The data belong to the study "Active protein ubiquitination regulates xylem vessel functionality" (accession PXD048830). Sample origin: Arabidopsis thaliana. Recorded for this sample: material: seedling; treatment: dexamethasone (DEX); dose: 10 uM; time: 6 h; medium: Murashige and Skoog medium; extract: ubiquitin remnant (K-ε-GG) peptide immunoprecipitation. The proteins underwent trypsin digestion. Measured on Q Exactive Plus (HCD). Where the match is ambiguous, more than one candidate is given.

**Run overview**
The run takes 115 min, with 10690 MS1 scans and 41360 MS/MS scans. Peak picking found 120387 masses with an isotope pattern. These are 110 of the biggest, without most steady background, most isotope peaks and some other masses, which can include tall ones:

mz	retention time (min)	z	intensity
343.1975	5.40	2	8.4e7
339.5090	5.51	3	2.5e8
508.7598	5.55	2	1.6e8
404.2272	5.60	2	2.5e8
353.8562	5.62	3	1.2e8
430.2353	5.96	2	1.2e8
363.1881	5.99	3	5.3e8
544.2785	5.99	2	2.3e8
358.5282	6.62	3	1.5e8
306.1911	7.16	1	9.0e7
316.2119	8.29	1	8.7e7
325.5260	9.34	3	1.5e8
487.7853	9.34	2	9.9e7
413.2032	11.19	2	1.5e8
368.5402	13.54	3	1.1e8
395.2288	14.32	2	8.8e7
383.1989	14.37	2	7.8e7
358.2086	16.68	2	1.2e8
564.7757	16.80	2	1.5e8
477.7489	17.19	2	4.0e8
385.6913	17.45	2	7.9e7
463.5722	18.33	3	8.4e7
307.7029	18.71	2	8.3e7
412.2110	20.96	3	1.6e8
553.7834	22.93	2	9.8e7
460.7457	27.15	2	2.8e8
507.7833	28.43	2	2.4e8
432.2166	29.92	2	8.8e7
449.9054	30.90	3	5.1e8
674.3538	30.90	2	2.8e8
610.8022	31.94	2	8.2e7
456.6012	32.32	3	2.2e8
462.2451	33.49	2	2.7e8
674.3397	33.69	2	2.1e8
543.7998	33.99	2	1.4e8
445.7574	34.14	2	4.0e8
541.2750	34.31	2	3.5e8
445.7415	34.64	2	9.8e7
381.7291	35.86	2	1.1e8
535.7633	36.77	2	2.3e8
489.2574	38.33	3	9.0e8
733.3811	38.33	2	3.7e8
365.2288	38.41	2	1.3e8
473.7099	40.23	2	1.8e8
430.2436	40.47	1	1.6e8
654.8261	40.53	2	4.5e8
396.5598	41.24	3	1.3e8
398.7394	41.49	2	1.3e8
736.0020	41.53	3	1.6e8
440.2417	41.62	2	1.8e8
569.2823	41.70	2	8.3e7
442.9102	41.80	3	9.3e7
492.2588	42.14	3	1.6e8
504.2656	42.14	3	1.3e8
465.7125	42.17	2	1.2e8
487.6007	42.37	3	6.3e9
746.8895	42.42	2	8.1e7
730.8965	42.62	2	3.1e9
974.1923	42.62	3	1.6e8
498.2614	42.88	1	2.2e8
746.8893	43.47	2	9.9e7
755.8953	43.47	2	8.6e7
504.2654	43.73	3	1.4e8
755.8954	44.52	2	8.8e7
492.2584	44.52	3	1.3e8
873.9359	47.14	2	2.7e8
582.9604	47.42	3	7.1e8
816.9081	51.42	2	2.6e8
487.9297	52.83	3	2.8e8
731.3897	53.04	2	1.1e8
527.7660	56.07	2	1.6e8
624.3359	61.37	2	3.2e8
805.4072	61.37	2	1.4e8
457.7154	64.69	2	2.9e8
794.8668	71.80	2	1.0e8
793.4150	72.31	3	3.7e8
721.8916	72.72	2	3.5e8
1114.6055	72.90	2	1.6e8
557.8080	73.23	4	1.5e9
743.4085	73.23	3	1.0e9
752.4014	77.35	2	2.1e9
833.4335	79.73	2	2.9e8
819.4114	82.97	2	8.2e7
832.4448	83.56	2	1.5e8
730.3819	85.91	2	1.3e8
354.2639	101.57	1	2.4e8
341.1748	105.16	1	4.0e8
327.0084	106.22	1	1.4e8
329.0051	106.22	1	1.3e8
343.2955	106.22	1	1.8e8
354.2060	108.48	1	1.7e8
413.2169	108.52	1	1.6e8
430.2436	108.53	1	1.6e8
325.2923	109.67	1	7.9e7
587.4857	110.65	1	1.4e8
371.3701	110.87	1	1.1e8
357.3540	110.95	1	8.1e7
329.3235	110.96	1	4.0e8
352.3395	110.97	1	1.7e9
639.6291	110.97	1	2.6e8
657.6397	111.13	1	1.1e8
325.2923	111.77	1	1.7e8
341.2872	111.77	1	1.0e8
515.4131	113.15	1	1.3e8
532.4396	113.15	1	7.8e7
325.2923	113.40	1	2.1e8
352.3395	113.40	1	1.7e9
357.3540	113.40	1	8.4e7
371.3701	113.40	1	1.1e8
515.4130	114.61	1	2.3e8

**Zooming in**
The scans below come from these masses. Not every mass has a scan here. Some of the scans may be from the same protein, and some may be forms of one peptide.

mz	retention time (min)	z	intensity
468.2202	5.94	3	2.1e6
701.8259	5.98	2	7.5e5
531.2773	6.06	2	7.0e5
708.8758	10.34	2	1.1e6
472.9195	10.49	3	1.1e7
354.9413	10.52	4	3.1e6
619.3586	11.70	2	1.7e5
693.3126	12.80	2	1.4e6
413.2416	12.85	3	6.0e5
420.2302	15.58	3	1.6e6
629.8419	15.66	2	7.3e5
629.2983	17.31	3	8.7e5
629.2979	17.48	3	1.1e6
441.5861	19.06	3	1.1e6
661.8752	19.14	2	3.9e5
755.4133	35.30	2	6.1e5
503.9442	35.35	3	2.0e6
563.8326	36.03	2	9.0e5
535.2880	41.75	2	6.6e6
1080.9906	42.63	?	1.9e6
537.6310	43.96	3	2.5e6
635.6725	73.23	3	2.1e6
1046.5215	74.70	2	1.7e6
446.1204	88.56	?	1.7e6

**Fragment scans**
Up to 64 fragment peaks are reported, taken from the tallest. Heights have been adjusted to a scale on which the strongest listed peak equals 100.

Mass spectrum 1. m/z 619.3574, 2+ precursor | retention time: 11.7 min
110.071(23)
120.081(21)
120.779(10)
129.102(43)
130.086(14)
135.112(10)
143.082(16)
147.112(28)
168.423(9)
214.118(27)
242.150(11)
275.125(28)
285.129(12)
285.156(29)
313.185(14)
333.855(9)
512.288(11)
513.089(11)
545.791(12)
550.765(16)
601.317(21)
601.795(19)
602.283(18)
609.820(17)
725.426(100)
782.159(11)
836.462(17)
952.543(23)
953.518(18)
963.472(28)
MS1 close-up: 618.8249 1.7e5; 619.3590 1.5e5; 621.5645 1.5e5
Assignment: AAAAVQPPK[+114.0429]AAK with an M+1 precursor
Match probability: 85%
Other contenders: other (15%)
From: RGG repeats nuclear RNA binding protein C (RGGC, Q9LVT8)
Fragment matches:
- y6, 725.426
- y1-H2O, 129.102
- b4, 285.156
- y1, 147.112
- b3, 214.118
- y8, 952.543
- y7-NH3, 836.462
- b2, 143.082
- y1-NH3, 130.086
- int. AAAV, 313.185
- int. AAV, 242.150
- b6, 512.288

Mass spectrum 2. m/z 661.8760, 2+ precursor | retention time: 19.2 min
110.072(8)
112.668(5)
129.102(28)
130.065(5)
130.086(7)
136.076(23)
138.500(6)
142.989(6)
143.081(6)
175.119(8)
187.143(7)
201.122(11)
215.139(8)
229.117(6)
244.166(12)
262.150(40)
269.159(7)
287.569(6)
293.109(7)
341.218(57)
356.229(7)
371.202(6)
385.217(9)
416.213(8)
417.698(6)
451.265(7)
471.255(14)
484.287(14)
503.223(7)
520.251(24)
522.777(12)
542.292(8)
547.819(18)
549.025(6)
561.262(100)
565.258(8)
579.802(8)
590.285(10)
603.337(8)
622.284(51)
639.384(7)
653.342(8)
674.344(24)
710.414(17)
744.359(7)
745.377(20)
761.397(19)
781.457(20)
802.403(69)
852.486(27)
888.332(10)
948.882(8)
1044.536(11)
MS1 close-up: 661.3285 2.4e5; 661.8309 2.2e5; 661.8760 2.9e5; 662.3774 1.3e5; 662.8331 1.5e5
Assignment: VEK[+114.0429]AAAAVQPPK
Match probability: 99%
From: RGG repeats nuclear RNA binding protein C (RGGC, Q9LVT8)
Fragment matches:
- y3, 341.218
- y1-H2O, 129.102
- y9, 852.486
- y8, 781.457
- y10 2+, 547.819
- y7, 710.414
- b3, 471.255
- y2, 244.166
- a2, 201.122
- int. K[+114.0429]AA, 385.217
- b4, 542.292
- y11-H2O 2+, 603.337
- y6, 639.384
- y4-H2O, 451.265
- y1-NH3, 130.086
- b2, 229.117

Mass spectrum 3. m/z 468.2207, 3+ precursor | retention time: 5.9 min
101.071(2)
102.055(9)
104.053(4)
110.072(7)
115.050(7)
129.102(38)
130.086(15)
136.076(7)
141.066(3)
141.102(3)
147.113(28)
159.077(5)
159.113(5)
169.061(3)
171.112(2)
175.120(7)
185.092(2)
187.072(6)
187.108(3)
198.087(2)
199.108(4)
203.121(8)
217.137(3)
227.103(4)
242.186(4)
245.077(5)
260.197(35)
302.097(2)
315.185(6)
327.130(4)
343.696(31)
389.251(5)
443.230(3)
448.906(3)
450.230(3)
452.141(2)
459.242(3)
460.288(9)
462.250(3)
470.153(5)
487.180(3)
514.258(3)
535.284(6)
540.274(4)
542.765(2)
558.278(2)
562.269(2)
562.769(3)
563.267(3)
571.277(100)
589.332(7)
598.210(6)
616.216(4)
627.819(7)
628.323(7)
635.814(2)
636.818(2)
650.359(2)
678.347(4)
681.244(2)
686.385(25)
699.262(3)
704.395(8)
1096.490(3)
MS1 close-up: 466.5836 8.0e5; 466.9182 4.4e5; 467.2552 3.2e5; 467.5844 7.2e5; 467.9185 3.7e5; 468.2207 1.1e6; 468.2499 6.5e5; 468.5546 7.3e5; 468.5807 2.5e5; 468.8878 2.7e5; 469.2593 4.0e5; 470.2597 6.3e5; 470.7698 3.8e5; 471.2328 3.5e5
Assignment: QGGEDETPEAK[+114.0429]K
Match probability: 99%
From: RGG repeats nuclear RNA binding protein C (RGGC, Q9LVT8)
Fragment matches:
- y1-H2O, 129.102
- y5 2+, 343.696
- y1, 147.113
- y5, 686.385
- y1-NH3, 130.086
- y3, 460.288
- Imm-E, 102.055
- y4, 589.332
- b6-H2O, 598.210
- b5-NH3, 470.153
- y2, 389.251
- b6, 616.216
- b5, 487.180
- y7-NH3 2+, 450.230
- b2-NH3, 169.061
- b7-H2O, 699.262
- a1, 101.071
- int. GED, 302.097

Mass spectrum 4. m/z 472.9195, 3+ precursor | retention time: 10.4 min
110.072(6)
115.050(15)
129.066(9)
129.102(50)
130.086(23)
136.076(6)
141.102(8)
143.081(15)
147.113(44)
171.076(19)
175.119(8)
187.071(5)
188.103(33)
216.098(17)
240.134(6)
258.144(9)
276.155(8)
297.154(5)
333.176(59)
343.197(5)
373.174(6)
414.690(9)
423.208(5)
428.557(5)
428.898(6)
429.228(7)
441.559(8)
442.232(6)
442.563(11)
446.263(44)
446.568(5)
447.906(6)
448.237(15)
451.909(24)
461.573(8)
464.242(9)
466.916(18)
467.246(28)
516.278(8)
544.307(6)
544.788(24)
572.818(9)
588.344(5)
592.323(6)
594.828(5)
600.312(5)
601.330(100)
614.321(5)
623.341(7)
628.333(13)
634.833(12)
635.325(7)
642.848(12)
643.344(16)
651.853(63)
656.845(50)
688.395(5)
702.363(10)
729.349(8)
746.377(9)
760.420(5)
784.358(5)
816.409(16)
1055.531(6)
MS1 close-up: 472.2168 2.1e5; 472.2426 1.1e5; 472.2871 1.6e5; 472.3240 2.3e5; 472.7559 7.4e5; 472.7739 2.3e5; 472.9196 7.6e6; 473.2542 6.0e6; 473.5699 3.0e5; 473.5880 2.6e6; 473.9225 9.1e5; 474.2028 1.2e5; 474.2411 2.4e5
Assignment: NTIRDEK[+114.0429]IGEK
Match probability: 99%
From: Heat shock 70 kDa protein 2 (HSP70-2, P22954) (or a close relative)
Fragment matches:
- y9 2+, 601.330
- y10 2+, 651.853
- y3, 333.176
- y1-H2O, 129.102
- y1, 147.113
- y4, 446.263
- a2, 188.103
- p-NH3 3+, 467.246
- y8 2+, 544.788
- y1-NH3, 130.086
- p-H2O 3+, 466.916
- b2, 216.098
- y10-NH3 2+, 643.344
- y10-H2O 2+, 642.848
- y2-H2O, 258.144
- y2, 276.155
- b6, 729.349
- y9-H2O 2+, 592.323
- int. GE, 187.071
- y5, 688.395
- b5, 600.312

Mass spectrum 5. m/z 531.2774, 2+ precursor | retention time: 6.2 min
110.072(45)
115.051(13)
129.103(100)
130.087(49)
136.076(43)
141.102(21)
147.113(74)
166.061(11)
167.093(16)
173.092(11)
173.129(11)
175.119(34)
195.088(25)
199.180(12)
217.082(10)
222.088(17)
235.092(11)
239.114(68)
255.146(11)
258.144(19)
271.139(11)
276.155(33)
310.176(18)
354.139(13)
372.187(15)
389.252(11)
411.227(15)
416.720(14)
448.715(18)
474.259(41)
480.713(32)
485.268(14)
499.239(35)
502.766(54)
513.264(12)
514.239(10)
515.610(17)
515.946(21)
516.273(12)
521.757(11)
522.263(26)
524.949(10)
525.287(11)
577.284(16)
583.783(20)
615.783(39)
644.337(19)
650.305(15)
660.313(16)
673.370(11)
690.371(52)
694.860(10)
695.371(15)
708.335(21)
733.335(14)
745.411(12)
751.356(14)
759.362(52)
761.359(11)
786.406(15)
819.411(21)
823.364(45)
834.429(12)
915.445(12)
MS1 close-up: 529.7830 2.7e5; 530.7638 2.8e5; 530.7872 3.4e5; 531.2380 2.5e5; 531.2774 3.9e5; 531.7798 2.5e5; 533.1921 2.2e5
Assignment: K[+114.0429]ELTAEEK
Match probability: 98%
From: RGG repeats nuclear RNA binding protein C (RGGC, Q9LVT8)
Fragment matches:
- y1-H2O, 129.103
- y1, 147.113
- y6, 690.371
- y1-NH3, 130.087
- y2, 276.155
- y7, 819.411
- y2-H2O, 258.144
- y5, 577.284
- b2, 372.187
- b6, 786.406
- b3, 485.268
- b7, 915.445

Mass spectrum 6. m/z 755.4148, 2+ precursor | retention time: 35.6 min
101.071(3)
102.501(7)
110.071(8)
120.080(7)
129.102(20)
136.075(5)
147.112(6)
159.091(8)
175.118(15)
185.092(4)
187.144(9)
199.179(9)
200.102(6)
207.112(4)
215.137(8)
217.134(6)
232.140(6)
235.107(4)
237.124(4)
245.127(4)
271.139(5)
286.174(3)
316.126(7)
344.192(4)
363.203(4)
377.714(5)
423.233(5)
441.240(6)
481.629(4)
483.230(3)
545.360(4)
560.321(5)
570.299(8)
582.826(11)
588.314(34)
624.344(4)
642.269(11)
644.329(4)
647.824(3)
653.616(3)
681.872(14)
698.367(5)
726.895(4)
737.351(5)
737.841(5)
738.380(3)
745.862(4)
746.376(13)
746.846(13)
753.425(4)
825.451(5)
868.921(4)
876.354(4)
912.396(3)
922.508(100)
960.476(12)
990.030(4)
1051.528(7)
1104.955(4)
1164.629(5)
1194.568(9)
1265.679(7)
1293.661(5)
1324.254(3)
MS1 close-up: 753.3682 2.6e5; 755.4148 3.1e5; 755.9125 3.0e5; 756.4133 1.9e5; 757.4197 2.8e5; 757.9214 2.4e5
Assignment: FPTK[+114.0429]PAPPSQAVR
Match probability: 99%
From: RGG repeats nuclear RNA binding protein C (RGGC, Q9LVT8)
Fragment matches:
- y9, 922.508
- b4, 588.314
- y1, 175.118
- y12 2+, 681.872
- y10 2+, 582.826
- b4-H2O, 570.299
- Imm-F, 120.080
- y11, 1265.679
- a2, 217.134
- int. QA, 200.102
- y8, 825.451
- y10, 1164.629
- y7 2+, 377.714
- y5, 560.321
- b2, 245.127
- y11-H2O 2+, 624.344
- int. PAPP, 363.203
- int. PS, 185.092
- int. TK[+114.0429], 344.192
- Imm-Q, 101.071
- b6-H2O, 738.380

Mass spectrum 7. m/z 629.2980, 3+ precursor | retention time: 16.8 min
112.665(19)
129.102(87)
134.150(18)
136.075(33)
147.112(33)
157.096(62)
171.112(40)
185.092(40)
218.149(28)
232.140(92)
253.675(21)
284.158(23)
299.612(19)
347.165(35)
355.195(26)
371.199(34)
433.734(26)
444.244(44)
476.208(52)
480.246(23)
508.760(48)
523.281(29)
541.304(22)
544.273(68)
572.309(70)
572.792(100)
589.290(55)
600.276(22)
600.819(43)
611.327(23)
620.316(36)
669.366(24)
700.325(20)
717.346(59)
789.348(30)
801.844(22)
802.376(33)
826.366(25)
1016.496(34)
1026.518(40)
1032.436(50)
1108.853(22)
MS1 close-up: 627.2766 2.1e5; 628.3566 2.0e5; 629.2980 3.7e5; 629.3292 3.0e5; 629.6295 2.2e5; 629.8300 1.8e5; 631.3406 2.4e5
Assignment: SPVAEK[+114.0429]QGGEDETPEAK
Match probability: 99%
From: RGG repeats nuclear RNA binding protein C (RGGC, Q9LVT8)
Fragment matches:
- y1-H2O, 129.102
- a2, 157.096
- y10, 1032.436
- y4, 444.244
- b2, 185.092
- y1, 147.112
- y7, 789.348
- y2, 218.149
- b4, 355.195
- b15-NH3 2+, 826.366
- b3, 284.158

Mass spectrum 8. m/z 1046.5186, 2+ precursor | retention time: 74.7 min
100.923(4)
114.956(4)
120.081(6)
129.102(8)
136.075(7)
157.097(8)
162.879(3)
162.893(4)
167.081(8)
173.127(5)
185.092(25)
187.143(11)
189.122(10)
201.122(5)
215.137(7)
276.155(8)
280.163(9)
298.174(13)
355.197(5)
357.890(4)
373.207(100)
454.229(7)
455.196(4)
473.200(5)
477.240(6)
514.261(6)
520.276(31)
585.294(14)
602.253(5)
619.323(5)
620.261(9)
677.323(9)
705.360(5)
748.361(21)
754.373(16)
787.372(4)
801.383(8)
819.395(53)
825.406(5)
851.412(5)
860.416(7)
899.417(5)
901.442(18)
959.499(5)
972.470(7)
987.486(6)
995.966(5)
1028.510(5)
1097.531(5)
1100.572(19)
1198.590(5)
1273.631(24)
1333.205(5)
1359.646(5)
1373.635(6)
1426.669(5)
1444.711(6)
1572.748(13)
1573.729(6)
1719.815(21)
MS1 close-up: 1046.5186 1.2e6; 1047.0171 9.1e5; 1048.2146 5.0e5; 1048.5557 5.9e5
Assignment: YAK[+114.0429]EAAAPAIGDTAQFPSLG
Match probability: 99%
From: RGG repeats nuclear RNA binding protein C (RGGC, Q9LVT8)
Fragment matches:
- y4, 373.207
- b7, 819.395
- y5, 520.276
- int. PS, 185.092
- y13, 1273.631
- b6, 748.361
- b16, 1719.815
- b10, 1100.572
- int. PSL, 298.174
- b15, 1572.748
- y2, 189.122
- int. PSL-H2O, 280.163
- b5, 677.323
- y3, 276.155
- b7-H2O, 801.383
- int. PS-H2O, 167.081
- int. PS-CO, 157.097
- b16 2+, 860.416
- int. PAIGD, 454.229
- Imm-Y, 136.075
- b14, 1444.711
- b3, 477.240
- b9, 987.486
- int. AK[+114.0429]EA, 514.261
- Imm-F, 120.081
- b16-H2O 2+, 851.412
- int. SL, 201.122
- int. SL-CO, 173.127
- b8-NH3, 899.417
- y4-H2O, 355.197

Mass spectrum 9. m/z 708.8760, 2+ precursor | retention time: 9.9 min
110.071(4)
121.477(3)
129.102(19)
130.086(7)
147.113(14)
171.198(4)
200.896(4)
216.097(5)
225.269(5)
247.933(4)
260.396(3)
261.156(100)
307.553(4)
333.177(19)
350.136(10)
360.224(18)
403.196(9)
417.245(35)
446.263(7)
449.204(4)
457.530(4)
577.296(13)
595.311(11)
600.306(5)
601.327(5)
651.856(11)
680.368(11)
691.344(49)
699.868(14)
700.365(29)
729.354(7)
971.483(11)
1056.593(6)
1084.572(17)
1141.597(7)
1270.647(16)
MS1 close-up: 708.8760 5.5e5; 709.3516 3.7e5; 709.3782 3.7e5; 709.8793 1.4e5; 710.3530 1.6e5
The same neutral mass as scan 4, at another charge. Recurring here: that scan's b2, b5, b6, y1, y3, y4, y9 2+ and y10 2+.
Assignment: NTIRDEK[+114.0429]IGEK
Match probability: 99%
From: Heat shock 70 kDa protein 2 (HSP70-2, P22954) (or a close relative)
Fragment matches:
- p-NH3 2+, 700.365
- y1-H2O, 129.102
- y3, 333.177
- b8, 1084.572
- b10, 1270.647
- p-H2O 2+, 699.868
- y1, 147.113
- b7, 971.483
- y10 2+, 651.856
- y4, 446.263
- y1-NH3, 130.086
- b9, 1141.597
- b6, 729.354
- b2, 216.097
- y9 2+, 601.327
- b5, 600.306

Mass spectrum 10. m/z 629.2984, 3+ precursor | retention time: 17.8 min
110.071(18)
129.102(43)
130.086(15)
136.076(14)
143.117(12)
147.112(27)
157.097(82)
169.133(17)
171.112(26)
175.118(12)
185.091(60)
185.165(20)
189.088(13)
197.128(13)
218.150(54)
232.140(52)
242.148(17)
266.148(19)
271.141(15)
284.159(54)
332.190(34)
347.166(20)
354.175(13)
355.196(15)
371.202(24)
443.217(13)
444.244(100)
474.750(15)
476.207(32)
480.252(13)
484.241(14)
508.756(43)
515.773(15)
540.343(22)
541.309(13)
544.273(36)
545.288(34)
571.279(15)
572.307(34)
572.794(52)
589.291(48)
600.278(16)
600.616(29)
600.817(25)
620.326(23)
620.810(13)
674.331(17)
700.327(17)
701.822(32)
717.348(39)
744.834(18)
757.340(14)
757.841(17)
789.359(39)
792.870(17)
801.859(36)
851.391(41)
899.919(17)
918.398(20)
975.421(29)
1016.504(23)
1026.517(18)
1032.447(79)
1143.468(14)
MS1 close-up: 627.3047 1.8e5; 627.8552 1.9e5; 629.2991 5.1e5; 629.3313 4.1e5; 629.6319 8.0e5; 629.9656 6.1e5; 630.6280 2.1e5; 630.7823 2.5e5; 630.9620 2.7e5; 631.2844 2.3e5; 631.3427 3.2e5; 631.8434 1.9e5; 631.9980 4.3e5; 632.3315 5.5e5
Same precursor as scan 7. Shared peaks include that scan's b2, b3, b4, y1, y2, y4, y7 and y10.
Assignment: SPVAEK[+114.0429]QGGEDETPEAK
Match probability: 99%
From: RGG repeats nuclear RNA binding protein C (RGGC, Q9LVT8)
Fragment matches:
- y4, 444.244
- a2, 157.097
- y10, 1032.447
- b2, 185.091
- b3, 284.159
- y2, 218.150
- y1-H2O, 129.102
- y15 2+, 851.391
- y7, 789.359
- y14 2+, 801.859
- y5, 545.288
- y12 2+, 701.822
- y9, 975.421
- y1, 147.112
- int. VA, 171.112
- int. K[+114.0429]Q, 371.202
- y8, 918.398
- b3-H2O, 266.148
- y13-NH3 2+, 757.841
- y16 2+, 899.919
- y14-H2O 2+, 792.870
- y6, 674.331
- int. PV-CO, 169.133
- y1-NH3, 130.086
- int. AEK[+114.0429]Q, 571.279
- b4, 355.196
- y13-H2O 2+, 757.340
- b5, 484.241
- y11-NH3, 1143.468
- int. PV, 197.128
- int. VA-CO, 143.117

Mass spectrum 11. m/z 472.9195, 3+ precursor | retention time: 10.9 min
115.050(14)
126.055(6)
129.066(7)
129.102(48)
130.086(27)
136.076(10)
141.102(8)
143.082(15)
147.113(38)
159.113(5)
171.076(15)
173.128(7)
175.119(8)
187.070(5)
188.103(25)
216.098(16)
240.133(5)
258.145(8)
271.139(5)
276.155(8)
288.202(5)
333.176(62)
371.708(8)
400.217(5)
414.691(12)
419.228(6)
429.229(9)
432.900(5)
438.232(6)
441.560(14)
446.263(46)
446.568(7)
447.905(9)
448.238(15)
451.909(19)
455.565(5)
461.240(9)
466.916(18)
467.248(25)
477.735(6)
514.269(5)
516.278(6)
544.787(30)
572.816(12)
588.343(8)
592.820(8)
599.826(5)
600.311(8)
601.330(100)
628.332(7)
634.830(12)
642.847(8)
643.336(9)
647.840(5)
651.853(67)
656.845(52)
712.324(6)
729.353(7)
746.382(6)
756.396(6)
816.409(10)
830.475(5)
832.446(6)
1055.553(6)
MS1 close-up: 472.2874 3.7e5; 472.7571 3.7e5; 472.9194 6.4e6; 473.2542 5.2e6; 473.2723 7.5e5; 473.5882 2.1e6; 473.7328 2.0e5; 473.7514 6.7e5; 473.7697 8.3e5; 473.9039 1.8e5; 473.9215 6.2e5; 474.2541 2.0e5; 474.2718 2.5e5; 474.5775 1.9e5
The same precursor as scan 4. Recurring here: scan 4's b6, y1, y2, y3, y4, y8 2+, y9 2+ and y10 2+.
Assignment: NTIRDEK[+114.0429]IGEK
Match probability: 99%
From: Heat shock 70 kDa protein 2 (HSP70-2, P22954) (or a close relative)
Fragment matches:
- y9 2+, 601.330
- y10 2+, 651.853
- y3, 333.176
- y1-H2O, 129.102
- y4, 446.263
- y1, 147.113
- y8 2+, 544.787
- y1-NH3, 130.086
- a2, 188.103
- p-NH3 3+, 467.248
- p-H2O 3+, 466.916
- b2, 216.098
- y10-NH3 2+, 643.336
- y2-H2O, 258.145
- b5, 600.311
- y2, 276.155
- y10-H2O 2+, 642.847
- y9-NH3 2+, 592.820
- b6, 729.353
- b6-NH3, 712.324
- b7-NH3 2+, 477.735
- int. GE, 187.070
- y6-H2O 2+, 400.217

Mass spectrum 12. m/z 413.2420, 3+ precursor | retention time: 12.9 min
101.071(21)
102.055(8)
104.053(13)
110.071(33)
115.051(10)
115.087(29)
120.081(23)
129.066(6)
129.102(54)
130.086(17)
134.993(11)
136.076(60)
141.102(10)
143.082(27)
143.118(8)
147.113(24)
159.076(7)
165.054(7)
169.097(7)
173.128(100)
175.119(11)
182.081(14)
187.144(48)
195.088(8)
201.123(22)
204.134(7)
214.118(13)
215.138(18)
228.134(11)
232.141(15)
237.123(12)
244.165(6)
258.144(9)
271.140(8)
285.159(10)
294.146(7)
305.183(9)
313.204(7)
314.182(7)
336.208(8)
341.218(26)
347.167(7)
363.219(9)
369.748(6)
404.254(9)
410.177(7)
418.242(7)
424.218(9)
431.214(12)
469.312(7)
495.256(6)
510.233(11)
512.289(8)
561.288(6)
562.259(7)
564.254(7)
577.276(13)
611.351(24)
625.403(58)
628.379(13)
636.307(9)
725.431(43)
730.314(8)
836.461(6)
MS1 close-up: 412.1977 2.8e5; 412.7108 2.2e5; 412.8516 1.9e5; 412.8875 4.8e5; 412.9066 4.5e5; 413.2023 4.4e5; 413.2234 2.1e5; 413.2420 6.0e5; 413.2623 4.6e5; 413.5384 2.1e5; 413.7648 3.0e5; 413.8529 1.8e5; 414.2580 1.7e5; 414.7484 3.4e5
Assignment: AAAAVQPPK[+114.0429]AAK with an M+1 precursor
Match probability: 99%
From: RGG repeats nuclear RNA binding protein C (RGGC, Q9LVT8)
Fragment matches:
- y1-H2O, 129.102
- y6, 725.431
- a2, 115.087
- b2, 143.082
- y5-NH3, 611.351
- y1, 147.113
- y2-NH3, 201.123
- Imm-Q, 101.071
- y1-NH3, 130.086
- y5, 628.379
- b3, 214.118
- b4, 285.159
- y6 2+, 363.219
- b6, 512.289
- b6-NH3, 495.256
- y7-NH3, 836.461

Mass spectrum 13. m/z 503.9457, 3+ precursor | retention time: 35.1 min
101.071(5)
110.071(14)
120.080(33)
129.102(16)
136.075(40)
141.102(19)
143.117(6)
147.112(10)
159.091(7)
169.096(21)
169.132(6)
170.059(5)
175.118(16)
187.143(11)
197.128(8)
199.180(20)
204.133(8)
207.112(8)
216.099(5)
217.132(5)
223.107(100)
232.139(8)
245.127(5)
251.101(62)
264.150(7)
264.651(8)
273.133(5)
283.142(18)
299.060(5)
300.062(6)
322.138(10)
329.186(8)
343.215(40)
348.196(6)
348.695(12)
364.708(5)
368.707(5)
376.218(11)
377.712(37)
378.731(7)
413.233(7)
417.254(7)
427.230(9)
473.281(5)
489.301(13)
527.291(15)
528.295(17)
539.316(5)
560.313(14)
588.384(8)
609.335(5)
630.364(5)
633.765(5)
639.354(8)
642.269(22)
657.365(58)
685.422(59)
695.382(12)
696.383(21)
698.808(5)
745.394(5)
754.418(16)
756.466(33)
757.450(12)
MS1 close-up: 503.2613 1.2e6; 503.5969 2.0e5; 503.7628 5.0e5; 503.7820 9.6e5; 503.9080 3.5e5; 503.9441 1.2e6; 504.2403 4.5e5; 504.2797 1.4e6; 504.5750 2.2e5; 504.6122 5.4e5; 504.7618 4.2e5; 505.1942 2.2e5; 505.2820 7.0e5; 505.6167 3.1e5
The same neutral mass as scan 6, in a different charge state. The peaks in common include scan 6's b2, y1, y5 and y7 2+.
Assignment: FPTK[+114.0429]PAPPSQAVR
Match probability: 99%
From: RGG repeats nuclear RNA binding protein C (RGGC, Q9LVT8)
Fragment matches:
- y6, 657.365
- y7 2+, 377.712
- Imm-F, 120.080
- y7, 754.418
- y1, 175.118
- y5, 560.313
- b7 2+, 427.230
- y6-H2O, 639.354
- y6 2+, 329.186
- y8 2+, 413.233
- y7-H2O 2+, 368.707
- y4, 473.281
- a2, 217.132
- int. PTK[+114.0429]PA, 609.335
- b2, 245.127
- Imm-Q, 101.071

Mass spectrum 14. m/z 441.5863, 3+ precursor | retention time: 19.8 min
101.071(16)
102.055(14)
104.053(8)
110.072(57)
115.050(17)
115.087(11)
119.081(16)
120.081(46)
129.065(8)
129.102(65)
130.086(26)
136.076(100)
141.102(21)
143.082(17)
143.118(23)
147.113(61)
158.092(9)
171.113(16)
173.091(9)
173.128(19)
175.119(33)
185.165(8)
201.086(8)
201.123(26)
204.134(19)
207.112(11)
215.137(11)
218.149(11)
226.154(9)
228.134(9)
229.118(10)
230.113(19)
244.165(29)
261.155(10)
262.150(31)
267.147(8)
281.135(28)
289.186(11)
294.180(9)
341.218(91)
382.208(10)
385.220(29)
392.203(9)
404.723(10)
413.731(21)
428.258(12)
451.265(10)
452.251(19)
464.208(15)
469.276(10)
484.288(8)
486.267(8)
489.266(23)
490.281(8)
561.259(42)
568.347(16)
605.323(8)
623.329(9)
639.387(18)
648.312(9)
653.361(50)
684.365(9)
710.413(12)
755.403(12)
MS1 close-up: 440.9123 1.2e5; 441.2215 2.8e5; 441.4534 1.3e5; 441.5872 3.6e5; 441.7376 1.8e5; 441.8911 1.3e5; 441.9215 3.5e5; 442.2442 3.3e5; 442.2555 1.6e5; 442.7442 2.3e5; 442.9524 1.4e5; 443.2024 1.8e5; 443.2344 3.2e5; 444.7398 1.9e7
Same neutral mass as scan 2, at another charge. The peaks in common include scan 2's b2, y2, y3, y6 and y7.
Assignment: VEK[+114.0429]AAAAVQPPK
Match probability: 99%
From: RGG repeats nuclear RNA binding protein C (RGGC, Q9LVT8)
Fragment matches:
- y3, 341.218
- y1-H2O, 129.102
- y1, 147.113
- y2, 244.165
- int. K[+114.0429]AA, 385.220
- a2, 201.123
- y1-NH3, 130.086
- y4-NH3, 452.251
- y6, 639.387
- y3 2+, 171.113
- Imm-Q, 101.071
- y5, 568.347
- Imm-E, 102.055
- y7, 710.413
- b7, 755.403
- y4-H2O, 451.265
- b2, 229.118
- y4, 469.276
- b6, 684.365
- y2-H2O, 226.154

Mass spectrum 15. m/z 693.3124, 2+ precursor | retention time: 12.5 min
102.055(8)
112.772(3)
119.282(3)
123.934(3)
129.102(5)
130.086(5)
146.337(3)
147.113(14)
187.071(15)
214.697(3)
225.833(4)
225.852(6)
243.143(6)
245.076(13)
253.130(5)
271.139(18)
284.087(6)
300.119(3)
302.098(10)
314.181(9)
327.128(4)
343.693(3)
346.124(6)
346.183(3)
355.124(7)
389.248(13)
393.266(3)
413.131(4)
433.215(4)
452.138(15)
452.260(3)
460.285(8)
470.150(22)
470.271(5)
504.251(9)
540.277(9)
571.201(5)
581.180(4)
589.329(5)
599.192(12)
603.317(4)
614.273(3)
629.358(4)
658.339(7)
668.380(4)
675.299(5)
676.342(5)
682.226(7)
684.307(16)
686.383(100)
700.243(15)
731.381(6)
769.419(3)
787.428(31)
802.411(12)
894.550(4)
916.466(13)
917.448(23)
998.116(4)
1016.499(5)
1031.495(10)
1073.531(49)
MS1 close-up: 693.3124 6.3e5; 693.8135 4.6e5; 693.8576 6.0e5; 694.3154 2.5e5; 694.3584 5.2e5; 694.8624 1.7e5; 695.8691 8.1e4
Relative to scan 3, this peptide measures about 17.03 Da lighter. Shared peaks include that scan's y1, y2, y3, y4 and y5. Moved by the same mass: scan 3's b5 to 470.150, b6 to 599.192.
Assignment: [-17.0265]-QGGEDETPEAK[+114.0429]K
Match probability: 99%
From: RGG repeats nuclear RNA binding protein C (RGGC, Q9LVT8)
Fragment matches:
- y5, 686.383
- y6, 787.428
- b5, 470.150
- p-H2O 2+, 684.307
- b5-H2O, 452.138
- b7, 700.243
- int. GE, 187.071
- y1, 147.113
- y7, 916.466
- y2, 389.248
- int. ED, 245.076
- b6, 599.192
- int. GED, 302.098
- y8, 1031.495
- int. PEAK[+114.0429], 540.277
- int. AK[+114.0429], 314.181
- y3, 460.285
- Imm-E, 102.055
- b7-H2O, 682.226
- b4, 355.124
- int. GED-H2O, 284.087
- int. DET, 346.124
- y1-NH3, 130.086
- y1-H2O, 129.102
- a6, 571.201
- y4, 589.329
- b6-H2O, 581.180
- a4, 327.128
- y5-H2O, 668.380
- y6-H2O, 769.419

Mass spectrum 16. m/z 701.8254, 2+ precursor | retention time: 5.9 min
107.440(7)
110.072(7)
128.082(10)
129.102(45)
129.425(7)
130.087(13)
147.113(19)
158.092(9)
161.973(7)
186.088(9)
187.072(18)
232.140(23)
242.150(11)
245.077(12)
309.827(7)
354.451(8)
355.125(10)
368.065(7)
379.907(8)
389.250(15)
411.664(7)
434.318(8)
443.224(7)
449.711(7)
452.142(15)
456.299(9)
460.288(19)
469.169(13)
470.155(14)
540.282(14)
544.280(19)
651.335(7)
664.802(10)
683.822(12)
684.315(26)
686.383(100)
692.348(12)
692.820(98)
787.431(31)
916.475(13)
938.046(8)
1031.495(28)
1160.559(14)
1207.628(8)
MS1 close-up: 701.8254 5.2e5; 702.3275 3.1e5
The same neutral mass as scan 3, at another charge and at about the same time. Recurring here: that scan's y1, y2, y3 and y5.
Assignment: QGGEDETPEAK[+114.0429]K
Match probability: 99%
From: RGG repeats nuclear RNA binding protein C (RGGC, Q9LVT8)
Fragment matches:
- y5, 686.383
- p-H2O 2+, 692.820
- y1-H2O, 129.102
- y6, 787.431
- y8, 1031.495
- y3, 460.288
- y1, 147.113
- int. GE, 187.072
- y2, 389.250
- b5-NH3, 470.155
- y1-NH3, 130.087
- b5-H2O, 469.169
- y7, 916.475
- int. ED, 245.077
- b4-NH3, 355.125
- a2, 158.092
- b2, 186.088
- int. EAK[+114.0429], 443.224

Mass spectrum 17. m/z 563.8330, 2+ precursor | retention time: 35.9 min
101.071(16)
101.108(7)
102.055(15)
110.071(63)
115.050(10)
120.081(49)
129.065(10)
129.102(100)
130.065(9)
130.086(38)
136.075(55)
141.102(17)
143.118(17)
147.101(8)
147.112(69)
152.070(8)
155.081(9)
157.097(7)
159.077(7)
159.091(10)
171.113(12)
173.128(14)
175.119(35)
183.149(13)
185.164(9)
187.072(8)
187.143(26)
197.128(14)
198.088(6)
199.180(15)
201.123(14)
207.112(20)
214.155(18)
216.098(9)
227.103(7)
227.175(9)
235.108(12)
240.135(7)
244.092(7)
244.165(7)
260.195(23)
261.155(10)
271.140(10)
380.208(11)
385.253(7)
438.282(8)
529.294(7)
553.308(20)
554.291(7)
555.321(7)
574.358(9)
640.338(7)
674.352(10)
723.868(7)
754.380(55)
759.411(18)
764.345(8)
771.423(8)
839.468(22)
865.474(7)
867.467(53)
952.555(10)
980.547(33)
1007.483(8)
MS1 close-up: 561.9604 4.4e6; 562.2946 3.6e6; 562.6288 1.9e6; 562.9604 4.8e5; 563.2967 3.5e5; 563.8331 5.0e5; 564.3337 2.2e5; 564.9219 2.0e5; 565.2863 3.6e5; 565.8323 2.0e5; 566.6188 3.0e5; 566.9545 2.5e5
Assignment: RAPIDSNLLK
Match probability: 90%
From: Triose phosphate/phosphate translocator TPT, chloroplastic (TPT, Q9ZSR7)
Fragment matches:
- y1-H2O, 129.102
- y1, 147.112
- b7, 754.380
- b8, 867.467
- y1-NH3, 130.086
- b9, 980.547
- y2, 260.195
- a8, 839.468
- b5, 553.308
- y9-H2O, 952.555
- y5, 574.358
- b4, 438.282
- Imm-K, 101.108
- p-NH3 2+, 555.321
- b6, 640.338

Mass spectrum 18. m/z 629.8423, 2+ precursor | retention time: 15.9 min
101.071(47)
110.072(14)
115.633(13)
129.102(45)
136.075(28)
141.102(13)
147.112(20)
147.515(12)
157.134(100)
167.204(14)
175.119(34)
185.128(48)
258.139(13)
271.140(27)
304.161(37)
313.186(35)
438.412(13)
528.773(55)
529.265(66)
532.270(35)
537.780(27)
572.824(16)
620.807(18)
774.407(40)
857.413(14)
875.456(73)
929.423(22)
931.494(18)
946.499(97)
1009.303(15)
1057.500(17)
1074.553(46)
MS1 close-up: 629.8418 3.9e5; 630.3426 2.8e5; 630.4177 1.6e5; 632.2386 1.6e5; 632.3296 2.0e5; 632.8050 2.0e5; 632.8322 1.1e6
Assignment: ALQATK[+114.0429]VEER
Match probability: 99%
From: RGG repeats nuclear RNA binding protein C (RGGC, Q9LVT8) (or a close relative)
Fragment matches:
- a2, 157.134
- y7, 946.499
- y6, 875.456
- y8-NH3 2+, 529.265
- y8-H2O 2+, 528.773
- b2, 185.128
- Imm-Q, 101.071
- y8, 1074.553
- y5, 774.407
- y2, 304.161
- b3, 313.186
- y4, 532.270
- y1, 175.119
- y8 2+, 537.780

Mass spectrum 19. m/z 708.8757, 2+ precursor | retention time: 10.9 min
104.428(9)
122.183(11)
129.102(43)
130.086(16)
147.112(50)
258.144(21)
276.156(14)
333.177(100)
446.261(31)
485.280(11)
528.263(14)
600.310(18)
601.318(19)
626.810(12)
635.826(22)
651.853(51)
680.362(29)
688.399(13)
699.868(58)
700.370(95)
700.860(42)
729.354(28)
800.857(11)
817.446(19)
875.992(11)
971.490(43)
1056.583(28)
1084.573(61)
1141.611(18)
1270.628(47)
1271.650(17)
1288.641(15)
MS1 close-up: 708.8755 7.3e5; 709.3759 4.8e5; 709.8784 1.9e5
The same neutral mass as scan 4, at another charge and at about the same time. The peaks in common include that scan's b5, b6, y1, y2, y3, y4, y5 and y10 2+.
Assignment: NTIRDEK[+114.0429]IGEK
Match probability: 99%
From: Heat shock 70 kDa protein 2 (HSP70-2, P22954) (or a close relative)
Fragment matches:
- y3, 333.177
- p-NH3 2+, 700.370
- b8, 1084.573
- p-H2O 2+, 699.868
- y10 2+, 651.853
- y1, 147.112
- b10, 1270.628
- b7, 971.490
- y1-H2O, 129.102
- y4, 446.261
- a8, 1056.583
- b6, 729.354
- b10 2+, 635.826
- y2-H2O, 258.144
- y6, 817.446
- b5, 600.310
- b9, 1141.611
- y1-NH3, 130.086
- y2, 276.156
- y5, 688.399
- b10-H2O 2+, 626.810
- b4, 485.280

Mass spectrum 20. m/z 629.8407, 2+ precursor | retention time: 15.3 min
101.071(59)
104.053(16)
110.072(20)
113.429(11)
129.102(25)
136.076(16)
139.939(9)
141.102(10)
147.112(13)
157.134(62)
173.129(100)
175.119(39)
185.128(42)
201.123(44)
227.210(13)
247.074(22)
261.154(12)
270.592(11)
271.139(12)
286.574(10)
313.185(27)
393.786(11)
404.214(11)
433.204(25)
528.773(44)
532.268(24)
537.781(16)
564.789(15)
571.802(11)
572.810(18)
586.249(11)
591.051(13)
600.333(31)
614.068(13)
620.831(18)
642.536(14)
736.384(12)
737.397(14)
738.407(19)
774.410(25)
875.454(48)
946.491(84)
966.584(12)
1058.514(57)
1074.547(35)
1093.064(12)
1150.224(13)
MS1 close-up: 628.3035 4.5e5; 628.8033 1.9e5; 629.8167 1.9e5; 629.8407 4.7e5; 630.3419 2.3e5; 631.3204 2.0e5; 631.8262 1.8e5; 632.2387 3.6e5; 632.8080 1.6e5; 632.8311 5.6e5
The same precursor as scan 18. The peaks in common include scan 18's b3, y1, y4, y5, y6, y7, y8 and y8 2+.
Assignment: ALQATK[+114.0429]VEER
Match probability: 99%
From: RGG repeats nuclear RNA binding protein C (RGGC, Q9LVT8) (or a close relative)
Fragment matches:
- y7, 946.491
- a2, 157.134
- Imm-Q, 101.071
- y6, 875.454
- y8-H2O 2+, 528.773
- b2, 185.128
- y1, 175.119
- y8, 1074.547
- b3, 313.185
- y3, 433.204
- y5, 774.410
- y4, 532.268
- p-H2O 2+, 620.831
- y8 2+, 537.781

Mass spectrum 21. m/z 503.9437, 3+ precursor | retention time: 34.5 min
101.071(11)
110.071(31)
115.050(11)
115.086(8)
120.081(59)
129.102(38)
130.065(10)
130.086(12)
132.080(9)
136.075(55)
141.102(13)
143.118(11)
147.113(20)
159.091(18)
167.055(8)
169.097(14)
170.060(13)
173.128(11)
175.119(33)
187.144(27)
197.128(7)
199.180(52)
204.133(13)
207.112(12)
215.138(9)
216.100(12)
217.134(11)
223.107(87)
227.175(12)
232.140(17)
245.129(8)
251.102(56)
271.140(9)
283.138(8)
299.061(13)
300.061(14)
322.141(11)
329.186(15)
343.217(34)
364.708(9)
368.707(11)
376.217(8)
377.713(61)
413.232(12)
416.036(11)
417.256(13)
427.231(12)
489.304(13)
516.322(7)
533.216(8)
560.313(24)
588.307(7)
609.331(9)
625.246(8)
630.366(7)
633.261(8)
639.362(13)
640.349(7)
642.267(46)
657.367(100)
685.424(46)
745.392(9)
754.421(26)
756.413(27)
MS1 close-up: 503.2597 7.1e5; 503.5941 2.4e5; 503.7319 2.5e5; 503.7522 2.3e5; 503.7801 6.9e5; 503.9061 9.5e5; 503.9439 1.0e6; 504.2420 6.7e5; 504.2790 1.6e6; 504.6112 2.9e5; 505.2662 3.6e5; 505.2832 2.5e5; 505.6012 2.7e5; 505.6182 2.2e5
Same neutral mass as scan 6, at another charge. The peaks in common include that scan's b2, b4, y1, y5 and y7 2+.
Assignment: FPTK[+114.0429]PAPPSQAVR
Match probability: 99%
From: RGG repeats nuclear RNA binding protein C (RGGC, Q9LVT8)
Fragment matches:
- y6, 657.367
- y7 2+, 377.713
- Imm-F, 120.081
- y1, 175.119
- y7, 754.421
- y5, 560.313
- y6 2+, 329.186
- y6-H2O, 639.362
- b7 2+, 427.231
- y8 2+, 413.232
- Imm-Q, 101.071
- a2, 217.134
- y7-H2O 2+, 368.707
- int. PTK[+114.0429]PA, 609.331
- b2, 245.129
- b4, 588.307

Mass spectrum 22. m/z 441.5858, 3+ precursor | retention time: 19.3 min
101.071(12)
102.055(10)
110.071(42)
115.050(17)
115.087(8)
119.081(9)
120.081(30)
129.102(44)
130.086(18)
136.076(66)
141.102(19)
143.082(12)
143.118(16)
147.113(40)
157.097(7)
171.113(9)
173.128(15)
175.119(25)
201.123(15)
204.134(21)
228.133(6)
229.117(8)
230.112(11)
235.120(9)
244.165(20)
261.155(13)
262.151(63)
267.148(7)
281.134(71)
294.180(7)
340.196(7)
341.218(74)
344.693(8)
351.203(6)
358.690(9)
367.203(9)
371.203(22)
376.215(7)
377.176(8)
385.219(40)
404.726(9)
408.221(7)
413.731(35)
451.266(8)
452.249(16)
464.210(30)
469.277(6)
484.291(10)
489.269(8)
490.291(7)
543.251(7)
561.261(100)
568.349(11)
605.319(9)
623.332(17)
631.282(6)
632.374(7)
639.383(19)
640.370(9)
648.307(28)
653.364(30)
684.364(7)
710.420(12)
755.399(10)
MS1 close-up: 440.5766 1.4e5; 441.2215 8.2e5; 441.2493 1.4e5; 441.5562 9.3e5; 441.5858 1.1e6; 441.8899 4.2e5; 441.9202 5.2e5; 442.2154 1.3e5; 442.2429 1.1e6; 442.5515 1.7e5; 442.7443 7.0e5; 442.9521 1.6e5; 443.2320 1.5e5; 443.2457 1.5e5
Same precursor as scan 14. The peaks in common include that scan's y1, y2, y3, y3 2+, y4, y5, y6 and y7.
Assignment: VEK[+114.0429]AAAAVQPPK
Match probability: 99%
From: RGG repeats nuclear RNA binding protein C (RGGC, Q9LVT8)
Fragment matches:
- y3, 341.218
- y1-H2O, 129.102
- y1, 147.113
- int. K[+114.0429]AA, 385.219
- y2, 244.165
- y6, 639.383
- y1-NH3, 130.086
- y4-NH3, 452.249
- a2, 201.123
- Imm-Q, 101.071
- y7, 710.420
- y5, 568.349
- b7, 755.399
- Imm-E, 102.055
- y3 2+, 171.113
- y4-H2O, 451.266
- b2, 229.117
- b6, 684.364
- y4, 469.277

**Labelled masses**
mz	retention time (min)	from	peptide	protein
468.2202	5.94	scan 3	QGGEDETPEAK[+114.0429]K	RGGC
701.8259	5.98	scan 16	QGGEDETPEAK[+114.0429]K	RGGC
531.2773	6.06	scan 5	K[+114.0429]ELTAEEK	RGGC
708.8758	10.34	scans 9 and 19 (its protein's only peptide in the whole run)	NTIRDEK[+114.0429]IGEK	HSP70-2 (or a close relative) (rests on one peptide)
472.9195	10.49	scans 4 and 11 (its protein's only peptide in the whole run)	NTIRDEK[+114.0429]IGEK	HSP70-2 (or a close relative) (rests on one peptide)
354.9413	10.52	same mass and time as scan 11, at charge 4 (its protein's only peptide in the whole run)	NTIRDEK[+114.0429]IGEK	HSP70-2 (or a close relative) (rests on one peptide)
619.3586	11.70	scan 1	AAAAVQPPK[+114.0429]AAK with an M+1 precursor	RGGC
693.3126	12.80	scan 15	[-17.0265]-QGGEDETPEAK[+114.0429]K	RGGC
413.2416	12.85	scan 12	AAAAVQPPK[+114.0429]AAK with an M+1 precursor	RGGC
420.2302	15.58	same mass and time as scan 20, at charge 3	ALQATK[+114.0429]VEER	RGGC (or a close relative)
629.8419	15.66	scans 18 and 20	ALQATK[+114.0429]VEER	RGGC (or a close relative)
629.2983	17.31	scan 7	SPVAEK[+114.0429]QGGEDETPEAK	RGGC
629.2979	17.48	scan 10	SPVAEK[+114.0429]QGGEDETPEAK	RGGC
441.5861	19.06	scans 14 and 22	VEK[+114.0429]AAAAVQPPK	RGGC
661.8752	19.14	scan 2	VEK[+114.0429]AAAAVQPPK	RGGC
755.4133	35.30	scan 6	FPTK[+114.0429]PAPPSQAVR	RGGC
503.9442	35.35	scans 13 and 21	FPTK[+114.0429]PAPPSQAVR	RGGC
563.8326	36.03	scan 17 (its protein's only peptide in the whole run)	RAPIDSNLLK	TPT (rests on one peptide)
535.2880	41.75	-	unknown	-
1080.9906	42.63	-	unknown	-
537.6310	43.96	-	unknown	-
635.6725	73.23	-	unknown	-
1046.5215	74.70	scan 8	YAK[+114.0429]EAAAPAIGDTAQFPSLG	RGGC
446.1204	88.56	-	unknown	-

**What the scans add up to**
- Scans 1, 2, 3, 5, 6, 7, 8, 10, 12, 13, 14, 15, 16, 18, 20, 21 and 22: 8 peptides of RGG repeats nuclear RNA binding protein C (RGGC, Q9LVT8). These scans cover residues 28-55, 194-218, 246-255 and 338-357 of its 357 residues. 1 of the peptides could also come from a close relative.